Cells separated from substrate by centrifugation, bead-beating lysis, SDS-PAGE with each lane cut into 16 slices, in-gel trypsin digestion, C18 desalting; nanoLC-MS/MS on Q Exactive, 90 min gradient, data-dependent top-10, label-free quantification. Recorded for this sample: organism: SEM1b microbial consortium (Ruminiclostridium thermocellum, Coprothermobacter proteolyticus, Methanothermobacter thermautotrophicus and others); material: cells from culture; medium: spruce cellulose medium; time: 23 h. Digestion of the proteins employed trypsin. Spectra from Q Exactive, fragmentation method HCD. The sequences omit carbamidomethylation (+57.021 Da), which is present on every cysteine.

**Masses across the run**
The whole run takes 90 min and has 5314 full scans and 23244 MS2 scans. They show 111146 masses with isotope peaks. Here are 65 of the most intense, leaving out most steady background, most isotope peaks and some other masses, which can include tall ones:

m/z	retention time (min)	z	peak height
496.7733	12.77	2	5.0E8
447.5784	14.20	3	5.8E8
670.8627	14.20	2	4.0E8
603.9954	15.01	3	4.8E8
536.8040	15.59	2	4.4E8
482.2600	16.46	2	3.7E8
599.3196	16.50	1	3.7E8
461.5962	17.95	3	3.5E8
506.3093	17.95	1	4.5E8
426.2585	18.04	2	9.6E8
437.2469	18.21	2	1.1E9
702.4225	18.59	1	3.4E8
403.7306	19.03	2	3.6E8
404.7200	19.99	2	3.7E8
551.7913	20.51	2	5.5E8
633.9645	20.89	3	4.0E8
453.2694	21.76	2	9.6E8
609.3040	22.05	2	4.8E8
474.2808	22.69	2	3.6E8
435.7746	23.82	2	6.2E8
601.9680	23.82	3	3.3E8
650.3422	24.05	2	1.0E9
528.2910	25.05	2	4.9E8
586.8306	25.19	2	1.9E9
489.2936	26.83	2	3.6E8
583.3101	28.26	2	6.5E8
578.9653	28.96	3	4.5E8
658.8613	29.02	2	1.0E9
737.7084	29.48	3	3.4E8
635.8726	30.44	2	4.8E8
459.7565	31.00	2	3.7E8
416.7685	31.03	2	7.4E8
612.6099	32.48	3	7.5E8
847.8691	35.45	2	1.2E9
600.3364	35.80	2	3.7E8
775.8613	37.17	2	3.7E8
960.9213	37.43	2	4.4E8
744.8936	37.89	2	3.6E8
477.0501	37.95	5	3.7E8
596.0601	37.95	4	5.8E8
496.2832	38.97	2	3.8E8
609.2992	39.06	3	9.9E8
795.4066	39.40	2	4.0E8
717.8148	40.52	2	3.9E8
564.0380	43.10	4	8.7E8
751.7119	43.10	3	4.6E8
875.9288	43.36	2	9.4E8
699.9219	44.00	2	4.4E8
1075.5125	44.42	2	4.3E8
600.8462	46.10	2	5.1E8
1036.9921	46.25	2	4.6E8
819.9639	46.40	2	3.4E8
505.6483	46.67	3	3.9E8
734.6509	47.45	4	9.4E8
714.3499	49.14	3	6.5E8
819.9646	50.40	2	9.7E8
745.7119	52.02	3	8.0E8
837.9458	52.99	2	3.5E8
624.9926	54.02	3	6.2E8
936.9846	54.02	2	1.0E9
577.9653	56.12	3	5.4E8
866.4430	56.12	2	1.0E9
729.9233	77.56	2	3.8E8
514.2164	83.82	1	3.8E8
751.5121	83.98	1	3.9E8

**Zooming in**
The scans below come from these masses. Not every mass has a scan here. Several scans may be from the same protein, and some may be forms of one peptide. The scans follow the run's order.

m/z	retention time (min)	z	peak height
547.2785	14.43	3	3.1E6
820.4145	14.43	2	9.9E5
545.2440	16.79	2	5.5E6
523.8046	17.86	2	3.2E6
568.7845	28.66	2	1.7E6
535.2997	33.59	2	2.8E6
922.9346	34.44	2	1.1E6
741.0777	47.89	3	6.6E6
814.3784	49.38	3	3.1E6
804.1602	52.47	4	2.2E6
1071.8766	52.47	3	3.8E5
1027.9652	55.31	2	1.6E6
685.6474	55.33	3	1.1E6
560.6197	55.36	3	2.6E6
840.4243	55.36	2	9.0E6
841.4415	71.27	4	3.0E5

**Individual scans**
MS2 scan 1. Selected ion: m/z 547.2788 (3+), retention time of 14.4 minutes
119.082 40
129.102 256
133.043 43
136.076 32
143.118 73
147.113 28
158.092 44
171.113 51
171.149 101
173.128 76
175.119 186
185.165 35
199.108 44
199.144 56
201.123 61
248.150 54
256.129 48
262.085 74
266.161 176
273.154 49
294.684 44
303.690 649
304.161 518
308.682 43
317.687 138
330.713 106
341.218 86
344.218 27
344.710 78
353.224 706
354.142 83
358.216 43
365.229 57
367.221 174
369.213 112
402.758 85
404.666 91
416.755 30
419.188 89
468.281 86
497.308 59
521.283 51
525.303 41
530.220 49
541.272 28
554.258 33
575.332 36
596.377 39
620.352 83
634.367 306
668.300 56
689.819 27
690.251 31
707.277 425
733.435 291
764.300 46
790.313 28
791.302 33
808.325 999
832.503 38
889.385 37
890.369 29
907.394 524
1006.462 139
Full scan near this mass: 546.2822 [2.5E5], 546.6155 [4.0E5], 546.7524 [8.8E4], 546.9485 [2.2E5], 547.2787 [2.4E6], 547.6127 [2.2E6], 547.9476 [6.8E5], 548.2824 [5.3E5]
ID: HKPTGIVVTCQDER 0.99
Protein: Peptide chain release factor 1 (prfA, B5Y8S6, Coprothermobacter proteolyticus)
Matched peaks:
* 133.043 = imm C(cam)
* 143.118 = int. GI-CO
* 158.092 = y(1)-NH3+
* 171.113 = int. GI
* 171.149 = int. VV-CO
* 173.128 = int. VT-CO
* 175.119 = y(1)+
* 199.108 = int. PT
* 199.144 = int. VV
* 201.123 = int. VT
* 248.150 = b(2)-H2O+
* 256.129 = int. PTG
* 262.085 = int. TC
* 266.161 = b(2)+
* 304.161 = y(2)+
* 308.682 = b(6)-H2O++
* 317.687 = b(6)++
* 354.142 = y(5)++
* 358.216 = b(7)-H2O++
* 367.221 = b(7)++
* 369.213 = int. PTGI
* 404.666 = y(6)++
* 416.755 = b(8)++
* 419.188 = y(3)+
* 468.281 = int. PTGIV
* 521.283 = b(5)+
* 530.220 = y(4)-NH3+
* 541.272 = prec-H2O+++
* 634.367 = b(6)+
* 690.251 = y(5)-NH3+
* 707.277 = y(5)+
* 733.435 = b(7)+
* 790.313 = y(6)-H2O+
* 791.302 = y(6)-NH3+
* 808.325 = y(6)+
* 832.503 = b(8)+
* 889.385 = y(7)-H2O+
* 890.369 = y(7)-NH3+
* 907.394 = y(7)+
* 1006.462 = y(8)+

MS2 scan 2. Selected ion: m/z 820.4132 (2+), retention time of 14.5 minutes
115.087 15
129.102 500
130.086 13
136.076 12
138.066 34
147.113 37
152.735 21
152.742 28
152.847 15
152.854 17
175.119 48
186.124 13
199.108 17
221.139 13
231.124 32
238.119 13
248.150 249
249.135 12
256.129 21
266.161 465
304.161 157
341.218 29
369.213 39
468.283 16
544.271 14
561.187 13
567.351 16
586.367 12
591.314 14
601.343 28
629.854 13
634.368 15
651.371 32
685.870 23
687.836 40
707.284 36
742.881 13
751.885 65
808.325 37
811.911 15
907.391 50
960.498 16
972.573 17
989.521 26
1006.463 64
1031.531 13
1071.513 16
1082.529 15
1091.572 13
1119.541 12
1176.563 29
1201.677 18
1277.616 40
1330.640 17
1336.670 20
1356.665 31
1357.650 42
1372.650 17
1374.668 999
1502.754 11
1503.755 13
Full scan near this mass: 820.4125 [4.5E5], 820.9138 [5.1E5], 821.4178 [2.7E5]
The same neutral mass as scan 1, at another charge and at about the same time. Shared peaks include that scan's b(2)+, b(6)+, y(1)+, y(2)+, y(5)+, y(6)+, y(7)+ and y(8)+.
ID: HKPTGIVVTCQDER 0.99
Protein: Peptide chain release factor 1 (prfA, B5Y8S6, Coprothermobacter proteolyticus)
Matched peaks:
* 175.119 = y(1)+
* 199.108 = int. PT
* 238.119 = int. PTG-H2O
* 248.150 = b(2)-H2O+
* 249.135 = b(2)-NH3+
* 256.129 = int. PTG
* 266.161 = b(2)+
* 304.161 = y(2)+
* 369.213 = int. PTGI
* 468.283 = int. PTGIV
* 567.351 = int. PTGIVV
* 634.368 = b(6)+
* 687.836 = y(12)++
* 707.284 = y(5)+
* 742.881 = y(13)-H2O++
* 751.885 = y(13)++
* 808.325 = y(6)+
* 907.391 = y(7)+
* 1006.463 = y(8)+
* 1119.541 = y(9)+
* 1176.563 = y(10)+
* 1277.616 = y(11)+
* 1336.670 = b(12)+
* 1356.665 = y(12)-H2O+
* 1357.650 = y(12)-NH3+
* 1374.668 = y(12)+
* 1502.754 = y(13)+
* 1503.755 = y(13)+ isotope

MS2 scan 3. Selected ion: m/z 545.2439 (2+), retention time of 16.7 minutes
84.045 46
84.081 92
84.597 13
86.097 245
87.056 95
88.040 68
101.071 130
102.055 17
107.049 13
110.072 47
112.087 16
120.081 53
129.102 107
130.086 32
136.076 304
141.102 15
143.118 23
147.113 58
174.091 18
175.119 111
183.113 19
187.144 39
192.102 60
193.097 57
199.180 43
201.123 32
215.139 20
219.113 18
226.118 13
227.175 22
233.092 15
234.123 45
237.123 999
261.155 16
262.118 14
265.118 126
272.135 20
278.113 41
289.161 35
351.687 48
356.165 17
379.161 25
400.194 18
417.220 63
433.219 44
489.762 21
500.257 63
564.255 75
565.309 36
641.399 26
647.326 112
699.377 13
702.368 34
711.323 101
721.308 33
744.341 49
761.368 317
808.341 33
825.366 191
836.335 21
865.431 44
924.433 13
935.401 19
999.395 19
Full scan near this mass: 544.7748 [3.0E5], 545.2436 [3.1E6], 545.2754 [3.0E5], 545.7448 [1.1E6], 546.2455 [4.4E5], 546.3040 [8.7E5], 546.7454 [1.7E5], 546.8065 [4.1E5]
ID: TYNFM[+15.9949]QNR 0.99
Protein: Peptide chain release factor 1 (prfA, B5Y8S6, Coprothermobacter proteolyticus)
Matched peaks:
* 84.045 = imm Q-NH3
* 87.056 = imm N
* 101.071 = imm Q
* 112.087 = imm R-NH3
* 120.081 = imm F
* 136.076 = imm Y
* 175.119 = y(1)+
* 234.123 = int. NF-CO
* 237.123 = a(2)+
* 262.118 = int. NF
* 265.118 = b(2)+
* 272.135 = y(2)-NH3+
* 278.113 = int. YN
* 289.161 = y(2)+
* 356.165 = y(5)++
* 379.161 = b(3)+
* 400.194 = y(3)-NH3+
* 417.220 = y(3)+
* 500.257 = y(4)-CH4SO+
* 564.255 = y(4)+
* 647.326 = y(5)-CH4SO+
* 711.323 = y(5)+
* 761.368 = y(6)-CH4SO+
* 808.341 = y(6)-NH3+
* 825.366 = y(6)+
* 924.433 = y(7)-CH4SO+

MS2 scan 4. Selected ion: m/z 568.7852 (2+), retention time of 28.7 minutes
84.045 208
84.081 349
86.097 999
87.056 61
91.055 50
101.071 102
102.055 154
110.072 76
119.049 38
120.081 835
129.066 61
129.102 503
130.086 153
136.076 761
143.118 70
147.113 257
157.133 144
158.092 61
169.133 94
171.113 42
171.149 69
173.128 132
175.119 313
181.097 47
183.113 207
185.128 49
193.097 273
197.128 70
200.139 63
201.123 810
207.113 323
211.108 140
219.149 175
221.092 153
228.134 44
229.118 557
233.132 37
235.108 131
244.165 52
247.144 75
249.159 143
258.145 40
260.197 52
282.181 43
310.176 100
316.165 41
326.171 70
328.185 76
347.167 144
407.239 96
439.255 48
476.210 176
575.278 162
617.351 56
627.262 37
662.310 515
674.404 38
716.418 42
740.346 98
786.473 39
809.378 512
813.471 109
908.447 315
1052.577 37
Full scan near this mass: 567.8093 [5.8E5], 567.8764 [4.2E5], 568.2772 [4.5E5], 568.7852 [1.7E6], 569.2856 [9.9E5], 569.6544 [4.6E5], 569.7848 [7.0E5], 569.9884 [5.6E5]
ID: EVVFSVEGDR 0.99
Protein: Peptide chain release factor 1 (prfA, B5Y8S6, Coprothermobacter proteolyticus)
Matched peaks:
* 84.045 = imm E-H2O
* 102.055 = a(1)+
* 120.081 = imm F
* 158.092 = y(1)-NH3+
* 175.119 = y(1)+
* 201.123 = a(2)+
* 207.113 = int. FS-CO
* 211.108 = b(2)-H2O+
* 219.149 = int. VF-CO
* 229.118 = b(2)+
* 235.108 = int. FS
* 247.144 = int. VF
* 310.176 = b(3)-H2O+
* 328.185 = b(3)+
* 347.167 = y(3)+
* 476.210 = y(4)+
* 575.278 = y(5)+
* 662.310 = y(6)+
* 809.378 = y(7)+
* 908.447 = y(8)+

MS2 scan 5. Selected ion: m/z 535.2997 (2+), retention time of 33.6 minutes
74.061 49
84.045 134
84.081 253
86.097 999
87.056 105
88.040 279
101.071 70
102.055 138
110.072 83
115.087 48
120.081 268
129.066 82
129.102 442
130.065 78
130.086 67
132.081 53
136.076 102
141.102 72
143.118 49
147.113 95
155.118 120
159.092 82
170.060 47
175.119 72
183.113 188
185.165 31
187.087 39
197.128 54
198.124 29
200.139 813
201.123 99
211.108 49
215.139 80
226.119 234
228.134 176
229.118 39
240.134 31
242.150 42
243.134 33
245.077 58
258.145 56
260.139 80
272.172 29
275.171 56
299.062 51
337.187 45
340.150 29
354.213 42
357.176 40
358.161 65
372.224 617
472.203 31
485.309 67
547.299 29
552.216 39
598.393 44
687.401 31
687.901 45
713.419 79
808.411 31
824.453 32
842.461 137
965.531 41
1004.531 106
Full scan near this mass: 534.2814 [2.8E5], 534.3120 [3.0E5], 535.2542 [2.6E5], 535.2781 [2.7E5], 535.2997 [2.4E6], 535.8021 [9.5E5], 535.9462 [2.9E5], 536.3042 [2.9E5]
ID: NLEDILPQK 0.99
Protein: Peptide chain release factor 1 (prfA, B5Y8S6, Coprothermobacter proteolyticus)
Matched peaks:
* 84.045 = imm E-H2O
* 84.081 = imm K-NH3
* 86.097 = imm L/I
* 87.056 = a(1)+
* 88.040 = imm D
* 101.071 = imm Q
* 102.055 = imm E
* 129.102 = y(1)-H2O+
* 130.086 = y(1)-NH3+
* 147.113 = y(1)+
* 198.124 = int. PQ-CO
* 200.139 = a(2)+
* 201.123 = int. DI-CO
* 211.108 = b(2)-NH3+
* 215.139 = int. LE-CO
* 226.119 = int. PQ
* 228.134 = b(2)+
* 229.118 = int. DI
* 243.134 = int. LE
* 245.077 = int. ED
* 258.145 = y(2)-NH3+
* 275.171 = y(2)+
* 340.150 = b(3)-NH3+
* 354.213 = y(3)-H2O+
* 357.176 = b(3)+
* 358.161 = int. LED
* 372.224 = y(3)+
* 472.203 = b(4)+
* 485.309 = y(4)+
* 598.393 = y(5)+
* 713.419 = y(6)+
* 824.453 = y(7)-H2O+
* 842.461 = y(7)+

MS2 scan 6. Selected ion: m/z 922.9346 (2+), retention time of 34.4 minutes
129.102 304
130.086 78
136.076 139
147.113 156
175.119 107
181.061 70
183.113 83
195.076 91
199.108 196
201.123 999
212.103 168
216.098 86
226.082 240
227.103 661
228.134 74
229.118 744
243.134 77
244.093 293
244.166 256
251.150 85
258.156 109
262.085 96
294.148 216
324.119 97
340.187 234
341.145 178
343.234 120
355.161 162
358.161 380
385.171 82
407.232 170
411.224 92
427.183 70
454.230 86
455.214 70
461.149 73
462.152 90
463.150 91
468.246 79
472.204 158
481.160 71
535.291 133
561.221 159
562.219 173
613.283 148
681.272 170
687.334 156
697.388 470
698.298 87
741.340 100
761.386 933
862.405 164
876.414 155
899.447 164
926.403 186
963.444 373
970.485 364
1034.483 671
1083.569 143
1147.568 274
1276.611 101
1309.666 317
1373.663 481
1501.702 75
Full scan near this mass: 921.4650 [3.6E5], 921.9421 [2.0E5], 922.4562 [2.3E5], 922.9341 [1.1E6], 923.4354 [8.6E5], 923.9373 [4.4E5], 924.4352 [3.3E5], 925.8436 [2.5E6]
ID: DLENPEIASDPEQLM[+15.9949]K 0.99
Protein: Peptide chain release factor 1 (prfA, B5Y8S6, Coprothermobacter proteolyticus)
Matched peaks:
* 129.102 = y(1)-H2O+
* 130.086 = y(1)-NH3+
* 147.113 = y(1)+
* 199.108 = int. PE-CO
* 201.123 = a(2)+
* 212.103 = int. NP
* 216.098 = int. EN-CO
* 226.082 = int. EN-H2O
* 227.103 = int. PE
* 229.118 = b(2)+
* 243.134 = int. LE
* 244.093 = int. EN
* 294.148 = y(2)+
* 340.187 = int. PEI
* 341.145 = int. ENP
* 343.234 = y(3)-CH4SO+
* 355.161 = int. PEQ
* 358.161 = b(3)+
* 407.232 = y(3)+
* 411.224 = int. PEIA
* 454.230 = int. LENP
* 468.246 = int. PEQL
* 472.204 = b(4)+
* 535.291 = y(4)+
* 613.283 = int. PEIASD
* 681.272 = b(6)-NH3+
* 687.334 = y(12)++
* 697.388 = y(6)-CH4SO+
* 698.298 = b(6)+
* 761.386 = y(6)+
* 876.414 = y(7)+
* 899.447 = y(8)-CH4SO+
* 963.444 = y(8)+
* 970.485 = y(9)-CH4SO+
* 1034.483 = y(9)+
* 1083.569 = y(10)-CH4SO+
* 1147.568 = y(10)+
* 1276.611 = y(11)+
* 1309.666 = y(12)-CH4SO+
* 1373.663 = y(12)+

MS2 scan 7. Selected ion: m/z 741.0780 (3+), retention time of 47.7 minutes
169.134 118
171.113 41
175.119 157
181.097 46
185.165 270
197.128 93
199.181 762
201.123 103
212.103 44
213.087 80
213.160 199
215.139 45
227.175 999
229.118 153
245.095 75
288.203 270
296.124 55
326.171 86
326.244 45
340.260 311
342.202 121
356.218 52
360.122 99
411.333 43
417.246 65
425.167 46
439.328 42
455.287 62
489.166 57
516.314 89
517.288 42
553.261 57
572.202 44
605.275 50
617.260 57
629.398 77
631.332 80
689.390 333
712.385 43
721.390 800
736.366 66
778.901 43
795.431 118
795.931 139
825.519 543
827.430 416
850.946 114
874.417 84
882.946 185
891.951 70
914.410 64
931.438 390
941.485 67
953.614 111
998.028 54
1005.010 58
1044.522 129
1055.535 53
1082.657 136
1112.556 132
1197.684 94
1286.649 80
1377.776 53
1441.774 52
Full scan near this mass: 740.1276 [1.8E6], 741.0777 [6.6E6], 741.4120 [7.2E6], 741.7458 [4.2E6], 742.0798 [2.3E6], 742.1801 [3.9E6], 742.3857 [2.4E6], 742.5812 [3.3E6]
ID: LLLVEPDPM[+15.9949]DEKPVIVEIR 0.99
Protein: Peptide chain release factor 1 (prfA, B5Y8S6, Coprothermobacter proteolyticus)
Matched peaks:
* 169.134 = int. PV-CO
* 175.119 = y(1)+
* 185.165 = int. LV-CO
* 197.128 = int. PV
* 199.181 = a(2)+
* 201.123 = int. VE-CO
* 213.087 = int. PD
* 213.160 = int. LV
* 227.175 = b(2)+
* 229.118 = int. VE
* 245.095 = int. PM[+15.9949]
* 288.203 = y(2)+
* 326.171 = int. VEP
* 326.244 = int. LLV
* 340.260 = b(3)+
* 342.202 = int. LVE
* 360.122 = int. DPM[+15.9949]
* 411.333 = a(4)+
* 417.246 = y(3)+
* 439.328 = b(4)+
* 455.287 = int. LLVE
* 489.166 = int. PM[+15.9949]DE
* 516.314 = y(4)+
* 572.202 = int. PDPM[+15.9949]D
* 617.260 = int. PM[+15.9949]DEK
* 629.398 = y(5)+
* 689.390 = y(12)-CH4SO++
* 712.385 = y(12)-H2O++
* 721.390 = y(12)++
* 778.901 = y(13)++
* 795.431 = y(14)-CH4SO++
* 795.931 = y(14)-CH4SO++ isotope
* 825.519 = y(7)+
* 827.430 = y(14)++
* 882.946 = y(15)-H2O++
* 891.951 = y(15)++
* 941.485 = y(16)++
* 953.614 = y(8)+
* 998.028 = y(17)++
* 1082.657 = y(9)+
* 1197.684 = y(10)+
* 1377.776 = y(12)-CH4SO+
* 1441.774 = y(12)+

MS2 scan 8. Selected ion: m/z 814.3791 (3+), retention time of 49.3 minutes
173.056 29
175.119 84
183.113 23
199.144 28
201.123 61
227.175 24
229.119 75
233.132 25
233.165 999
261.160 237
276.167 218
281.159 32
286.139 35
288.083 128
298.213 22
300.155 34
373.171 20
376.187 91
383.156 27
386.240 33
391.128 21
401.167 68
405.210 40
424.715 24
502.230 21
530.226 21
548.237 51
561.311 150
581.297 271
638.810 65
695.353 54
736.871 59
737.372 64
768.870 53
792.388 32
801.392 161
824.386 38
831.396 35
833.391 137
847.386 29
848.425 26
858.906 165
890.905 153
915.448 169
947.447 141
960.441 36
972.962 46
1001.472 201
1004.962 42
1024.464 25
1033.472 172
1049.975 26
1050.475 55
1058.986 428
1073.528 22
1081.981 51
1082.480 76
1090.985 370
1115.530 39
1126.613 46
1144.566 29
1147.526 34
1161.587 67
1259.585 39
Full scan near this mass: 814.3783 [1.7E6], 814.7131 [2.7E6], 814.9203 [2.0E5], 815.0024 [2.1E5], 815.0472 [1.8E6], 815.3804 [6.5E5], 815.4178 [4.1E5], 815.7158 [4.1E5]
ID: FLDGDLDEM[+15.9949]IDALETADRETR 0.99
Protein: Peptide chain release factor 1 (prfA, B5Y8S6, Coprothermobacter proteolyticus)
Matched peaks:
* 173.056 = int. DG
* 175.119 = y(1)+
* 201.123 = int. LD-CO
* 229.119 = int. LD
* 233.165 = a(2)+
* 261.160 = b(2)+
* 276.167 = y(2)+
* 281.159 = y(4)++
* 286.139 = int. LDG
* 288.083 = int. DGD
* 300.155 = int. IDA
* 376.187 = b(3)+
* 401.167 = int. LDGD
* 405.210 = y(3)+
* 424.715 = y(7)++
* 502.230 = int. DRET
* 530.226 = b(5)-H2O+
* 548.237 = b(5)+
* 561.311 = y(4)+
* 581.297 = y(10)++
* 638.810 = y(11)++
* 695.353 = y(12)++
* 736.871 = y(13)-CH4SO++
* 737.372 = y(13)-CH4SO++ isotope
* 768.870 = y(13)++
* 801.392 = y(14)-CH4SO++
* 824.386 = y(14)-H2O++
* 831.396 = y(7)-NH3+
* 833.391 = y(14)++
* 848.425 = y(7)+
* 858.906 = y(15)-CH4SO++
* 890.905 = y(15)++
* 915.448 = y(16)-CH4SO++
* 947.447 = y(16)++
* 960.441 = y(8)-NH3+
* 972.962 = y(17)-CH4SO++
* 1001.472 = y(18)-CH4SO++
* 1004.962 = y(17)++
* 1024.464 = y(18)-H2O++
* 1033.472 = y(18)++
* 1058.986 = y(19)-CH4SO++
* 1073.528 = y(9)-NH3+
* 1081.981 = y(19)-H2O++
* 1082.480 = y(19)-NH3++
* 1090.985 = y(19)++
* 1115.530 = y(20)-CH4SO++
* 1144.566 = y(10)-NH3+
* 1147.526 = y(20)++
* 1161.587 = y(10)+
* 1259.585 = y(11)-NH3+

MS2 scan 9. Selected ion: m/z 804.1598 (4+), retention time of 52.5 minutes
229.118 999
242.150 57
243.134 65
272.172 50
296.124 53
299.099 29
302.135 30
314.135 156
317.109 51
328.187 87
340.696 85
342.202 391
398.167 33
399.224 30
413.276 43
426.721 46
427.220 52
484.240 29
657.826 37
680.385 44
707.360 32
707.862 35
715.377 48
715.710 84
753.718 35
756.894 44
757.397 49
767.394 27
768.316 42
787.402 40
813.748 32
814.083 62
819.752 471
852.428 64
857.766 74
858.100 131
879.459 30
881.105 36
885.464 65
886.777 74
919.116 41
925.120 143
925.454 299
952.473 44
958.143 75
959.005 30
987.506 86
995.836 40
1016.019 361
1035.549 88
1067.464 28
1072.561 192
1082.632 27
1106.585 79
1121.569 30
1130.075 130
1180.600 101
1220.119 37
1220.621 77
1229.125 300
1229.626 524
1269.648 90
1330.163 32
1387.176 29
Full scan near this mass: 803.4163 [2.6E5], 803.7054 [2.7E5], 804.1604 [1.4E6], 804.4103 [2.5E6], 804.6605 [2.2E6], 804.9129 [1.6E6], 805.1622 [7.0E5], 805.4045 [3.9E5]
ID: VELVDSNPTDLGGFKEVVFSVEGDRVYSR 0.99
Protein: Peptide chain release factor 1 (prfA, B5Y8S6, Coprothermobacter proteolyticus)
Matched peaks:
* 229.118 = b(2)+
* 243.134 = int. EL
* 296.124 = int. PTD-H2O
* 299.099 = int. DSN-H2O
* 302.135 = int. VDS
* 314.135 = int. PTD
* 317.109 = int. DSN
* 328.187 = int. LVD
* 340.696 = y(5)++
* 342.202 = b(3)+
* 426.721 = y(7)++
* 427.220 = int. PTDL
* 484.240 = int. PTDLG
* 657.826 = y(11)++
* 680.385 = y(5)+
* 707.360 = y(12)++
* 707.862 = y(12)++ isotope
* 715.377 = y(19)+++
* 715.710 = y(19)+++ isotope
* 753.718 = y(20)+++
* 756.894 = y(13)++
* 757.397 = y(13)++ isotope
* 787.402 = y(21)+++
* 819.752 = y(22)+++
* 852.428 = y(7)+
* 857.766 = y(23)+++
* 858.100 = y(23)+++ isotope
* 885.464 = y(15)++
* 886.777 = y(24)+++
* 925.120 = y(25)+++
* 925.454 = y(25)+++ isotope
* 958.143 = y(26)+++
* 959.005 = y(16)++
* 987.506 = y(17)++
* 995.836 = y(27)+++
* 1016.019 = y(18)++
* 1072.561 = y(19)++
* 1121.569 = y(20)-NH3++
* 1130.075 = y(20)++
* 1180.600 = y(21)++
* 1220.119 = y(22)-H2O++
* 1220.621 = y(22)-NH3++
* 1229.125 = y(22)++
* 1229.626 = y(22)++ isotope
* 1387.176 = y(25)++

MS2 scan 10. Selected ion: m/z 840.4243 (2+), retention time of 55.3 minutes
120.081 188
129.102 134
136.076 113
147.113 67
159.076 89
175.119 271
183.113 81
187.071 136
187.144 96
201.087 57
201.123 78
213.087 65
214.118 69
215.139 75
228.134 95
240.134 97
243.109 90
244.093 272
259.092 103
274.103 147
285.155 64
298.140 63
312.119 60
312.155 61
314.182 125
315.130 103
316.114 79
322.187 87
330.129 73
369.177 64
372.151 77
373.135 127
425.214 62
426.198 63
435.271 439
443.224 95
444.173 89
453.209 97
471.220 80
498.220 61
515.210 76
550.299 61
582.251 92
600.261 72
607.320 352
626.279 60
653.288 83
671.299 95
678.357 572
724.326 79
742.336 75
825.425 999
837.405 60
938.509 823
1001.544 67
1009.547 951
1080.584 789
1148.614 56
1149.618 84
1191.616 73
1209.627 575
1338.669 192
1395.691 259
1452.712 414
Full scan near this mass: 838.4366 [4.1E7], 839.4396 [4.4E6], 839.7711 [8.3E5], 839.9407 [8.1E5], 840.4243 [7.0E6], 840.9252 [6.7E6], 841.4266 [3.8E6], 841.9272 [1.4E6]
ID: AGVGGEEAALFAGDLFR 0.99
Protein: Peptide chain release factor 1 (prfA, B5Y8S6, Coprothermobacter proteolyticus)
Matched peaks:
* 120.081 = imm F
* 159.076 = int. GE-CO
* 175.119 = y(1)+
* 187.071 = int. GE
* 201.087 = int. EA
* 214.118 = int. GVG
* 228.134 = b(3)+
* 244.093 = int. GGE
* 259.092 = int. EE
* 285.155 = b(4)+
* 312.119 = int. EEA-H2O
* 316.114 = int. GEE
* 322.187 = y(2)+
* 330.129 = int. EEA
* 373.135 = int. GGEE
* 435.271 = y(3)+
* 443.224 = a(6)+
* 453.209 = b(6)-H2O+
* 471.220 = b(6)+
* 550.299 = y(4)+
* 582.251 = b(7)-H2O+
* 600.261 = b(7)+
* 607.320 = y(5)+
* 653.288 = b(8)-H2O+
* 671.299 = b(8)+
* 678.357 = y(6)+
* 724.326 = b(9)-H2O+
* 742.336 = b(9)+
* 825.425 = y(7)+
* 837.405 = b(10)-H2O+
* 938.509 = y(8)+
* 1009.547 = y(9)+
* 1080.584 = y(10)+
* 1191.616 = y(11)-H2O+
* 1209.627 = y(11)+
* 1338.669 = y(12)+
* 1395.691 = y(13)+
* 1452.712 = y(14)+

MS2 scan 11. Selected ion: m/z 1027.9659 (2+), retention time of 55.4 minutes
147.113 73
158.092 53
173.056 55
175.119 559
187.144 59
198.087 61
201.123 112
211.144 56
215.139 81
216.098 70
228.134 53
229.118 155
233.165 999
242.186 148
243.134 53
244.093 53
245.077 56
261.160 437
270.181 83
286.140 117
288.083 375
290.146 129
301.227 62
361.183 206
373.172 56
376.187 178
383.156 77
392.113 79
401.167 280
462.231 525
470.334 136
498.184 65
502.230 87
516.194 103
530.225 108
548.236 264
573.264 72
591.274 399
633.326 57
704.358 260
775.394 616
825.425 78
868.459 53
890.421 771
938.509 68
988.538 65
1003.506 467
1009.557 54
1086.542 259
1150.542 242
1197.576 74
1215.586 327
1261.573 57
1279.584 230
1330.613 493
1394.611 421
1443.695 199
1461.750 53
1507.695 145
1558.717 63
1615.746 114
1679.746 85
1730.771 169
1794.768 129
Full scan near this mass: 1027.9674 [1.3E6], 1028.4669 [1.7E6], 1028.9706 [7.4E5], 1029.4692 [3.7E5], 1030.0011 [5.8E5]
Compared with scan 8, the neutral mass is about 386.20 Da lighter. The peaks in common include scan 8's b(2)+, b(3)+, b(5)+ and y(1)+. Shifted by that mass: that scan's y(7)+ to 462.231 (y(4)+ here), y(10)+ to 775.394 (y(7)+ here).
ID: FLDGDLDEM[+15.9949]IDALETADR 0.99
Protein: Peptide chain release factor 1 (prfA, B5Y8S6, Coprothermobacter proteolyticus)
Matched peaks:
* 158.092 = y(1)-NH3+
* 173.056 = int. DG
* 175.119 = y(1)+
* 201.123 = int. LD-CO
* 215.139 = int. LE-CO
* 229.118 = int. LD
* 233.165 = a(2)+
* 243.134 = int. LE
* 245.077 = int. DE
* 261.160 = b(2)+
* 286.140 = int. LDG
* 288.083 = int. DGD
* 290.146 = y(2)+
* 361.183 = y(3)+
* 376.187 = b(3)+
* 392.113 = int. DEM[+15.9949]
* 401.167 = int. LDGD
* 462.231 = y(4)+
* 530.225 = b(5)-H2O+
* 548.236 = b(5)+
* 573.264 = y(5)-H2O+
* 591.274 = y(5)+
* 704.358 = y(6)+
* 775.394 = y(7)+
* 890.421 = y(8)+
* 1003.506 = y(9)+
* 1086.542 = y(10)-CH4SO+
* 1150.542 = y(10)+
* 1215.586 = y(11)-CH4SO+
* 1261.573 = y(11)-H2O+
* 1279.584 = y(11)+
* 1330.613 = y(12)-CH4SO+
* 1394.611 = y(12)+
* 1443.695 = y(13)-CH4SO+
* 1507.695 = y(13)+
* 1558.717 = y(14)-CH4SO+
* 1615.746 = y(15)-CH4SO+
* 1679.746 = y(15)+
* 1730.771 = y(16)-CH4SO+
* 1794.768 = y(16)+

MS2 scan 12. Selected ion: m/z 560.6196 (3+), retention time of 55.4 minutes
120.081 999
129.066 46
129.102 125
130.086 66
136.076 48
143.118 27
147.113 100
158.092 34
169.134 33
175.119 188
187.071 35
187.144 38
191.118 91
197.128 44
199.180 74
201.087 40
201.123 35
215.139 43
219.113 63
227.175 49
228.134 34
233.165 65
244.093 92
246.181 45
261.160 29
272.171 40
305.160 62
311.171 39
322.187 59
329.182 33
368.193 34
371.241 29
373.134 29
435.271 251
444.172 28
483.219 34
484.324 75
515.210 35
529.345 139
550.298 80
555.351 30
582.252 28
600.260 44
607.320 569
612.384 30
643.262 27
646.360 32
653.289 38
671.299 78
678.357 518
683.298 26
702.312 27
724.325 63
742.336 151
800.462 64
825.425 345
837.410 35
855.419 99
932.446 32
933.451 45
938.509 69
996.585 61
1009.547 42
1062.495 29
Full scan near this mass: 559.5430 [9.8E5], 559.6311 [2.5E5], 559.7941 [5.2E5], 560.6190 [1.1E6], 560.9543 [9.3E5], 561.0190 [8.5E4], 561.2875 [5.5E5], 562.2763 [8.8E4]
Same neutral mass as scan 10, at another charge and at about the same time. The peaks in common include that scan's y(2)+, y(3)+, y(4)+, y(5)+, y(6)+, y(7)+, y(8)+ and y(9)+.
ID: AGVGGEEAALFAGDLFR 0.99
Protein: Peptide chain release factor 1 (prfA, B5Y8S6, Coprothermobacter proteolyticus)
Matched peaks:
* 120.081 = imm F
* 129.066 = b(2)+
* 158.092 = y(1)-NH3+
* 175.119 = y(1)+
* 187.071 = int. GE
* 191.118 = int. FA-CO
* 201.087 = int. EA
* 219.113 = int. FA
* 228.134 = b(3)+
* 233.165 = int. LF-CO
* 244.093 = int. GGE
* 261.160 = int. LF
* 305.160 = y(2)-NH3+
* 322.187 = y(2)+
* 373.134 = int. GGEE
* 435.271 = y(3)+
* 550.298 = y(4)+
* 582.252 = b(7)-H2O+
* 600.260 = b(7)+
* 607.320 = y(5)+
* 653.289 = b(8)-H2O+
* 671.299 = b(8)+
* 678.357 = y(6)+
* 724.325 = b(9)-H2O+
* 742.336 = b(9)+
* 825.425 = y(7)+
* 837.410 = b(10)-H2O+
* 855.419 = b(10)+
* 938.509 = y(8)+
* 1009.547 = y(9)+

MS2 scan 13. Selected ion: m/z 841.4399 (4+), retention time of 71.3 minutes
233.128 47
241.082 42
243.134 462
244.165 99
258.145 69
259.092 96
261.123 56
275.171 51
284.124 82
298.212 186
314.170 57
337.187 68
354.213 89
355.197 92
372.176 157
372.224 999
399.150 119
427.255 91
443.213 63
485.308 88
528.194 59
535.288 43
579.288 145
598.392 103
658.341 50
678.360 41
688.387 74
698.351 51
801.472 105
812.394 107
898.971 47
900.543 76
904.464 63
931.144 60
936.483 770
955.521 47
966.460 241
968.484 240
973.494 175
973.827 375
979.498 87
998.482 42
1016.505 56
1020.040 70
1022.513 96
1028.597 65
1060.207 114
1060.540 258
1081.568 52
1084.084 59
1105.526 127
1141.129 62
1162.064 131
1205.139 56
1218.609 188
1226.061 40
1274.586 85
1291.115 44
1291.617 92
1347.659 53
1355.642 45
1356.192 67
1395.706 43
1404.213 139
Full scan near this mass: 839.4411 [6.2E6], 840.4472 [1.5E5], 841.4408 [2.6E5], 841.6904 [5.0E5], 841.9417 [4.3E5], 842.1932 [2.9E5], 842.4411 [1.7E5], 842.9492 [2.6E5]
Compared with scan 5, this peptide measures about 2293.15 Da heavier. Shared peaks include that scan's y(2)+, y(3)+, y(4)+ and y(5)+.
ID: AILEEPGEDELKELAEEELRNLEDILPQK 0.99
Protein: Peptide chain release factor 1 (prfA, B5Y8S6, Coprothermobacter proteolyticus)
Matched peaks:
* 241.082 = int. EE-H2O
* 243.134 = int. LE
* 258.145 = y(2)-NH3+
* 259.092 = int. EE
* 275.171 = y(2)+
* 284.124 = int. EPG
* 298.212 = b(3)+
* 314.170 = int. ELA
* 354.213 = y(3)-H2O+
* 355.197 = y(3)-NH3+
* 372.176 = int. LEE
* 372.224 = y(3)+
* 399.150 = int. PGED
* 427.255 = b(4)+
* 443.213 = int. ELAE
* 485.308 = y(4)+
* 528.194 = int. PGEDE
* 598.392 = y(5)+
* 898.971 = y(15)++
* 936.483 = y(24)+++
* 955.521 = y(16)++
* 979.498 = y(25)+++
* 1020.040 = y(17)++
* 1022.513 = y(26)+++
* 1060.207 = y(27)+++
* 1060.540 = y(27)+++ isotope
* 1084.084 = y(18)++
* 1205.139 = y(20)++
* 1395.706 = y(24)-NH3++
* 1404.213 = y(24)++

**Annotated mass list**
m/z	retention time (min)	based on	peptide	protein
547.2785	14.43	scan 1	HKPTGIVVTCQDER	prfA
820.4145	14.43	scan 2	HKPTGIVVTCQDER	prfA
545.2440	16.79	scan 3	TYNFM[+15.9949]QNR	prfA
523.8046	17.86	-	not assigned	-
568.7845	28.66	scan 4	EVVFSVEGDR	prfA
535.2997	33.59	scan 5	NLEDILPQK	prfA
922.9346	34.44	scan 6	DLENPEIASDPEQLM[+15.9949]K	prfA
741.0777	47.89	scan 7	LLLVEPDPM[+15.9949]DEKPVIVEIR	prfA
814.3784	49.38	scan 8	FLDGDLDEM[+15.9949]IDALETADRETR	prfA
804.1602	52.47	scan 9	VELVDSNPTDLGGFKEVVFSVEGDRVYSR	prfA
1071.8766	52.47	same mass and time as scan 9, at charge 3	VELVDSNPTDLGGFKEVVFSVEGDRVYSR	prfA
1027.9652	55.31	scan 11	FLDGDLDEM[+15.9949]IDALETADR	prfA
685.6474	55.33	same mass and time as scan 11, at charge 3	FLDGDLDEM[+15.9949]IDALETADR	prfA
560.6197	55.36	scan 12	AGVGGEEAALFAGDLFR	prfA
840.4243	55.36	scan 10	AGVGGEEAALFAGDLFR	prfA
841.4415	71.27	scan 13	AILEEPGEDELKELAEEELRNLEDILPQK	prfA

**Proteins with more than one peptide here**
- Scans 1, 2, 3, 4, 5, 6, 7, 8, 9, 10, 11, 12 and 13: 11 peptides of Peptide chain release factor 1 (prfA, B5Y8S6, Coprothermobacter proteolyticus). These scans cover residues 20-35, 65-93, 99-134, 147-175, 248-261, 309-316 and 332-352 of its 360 residues.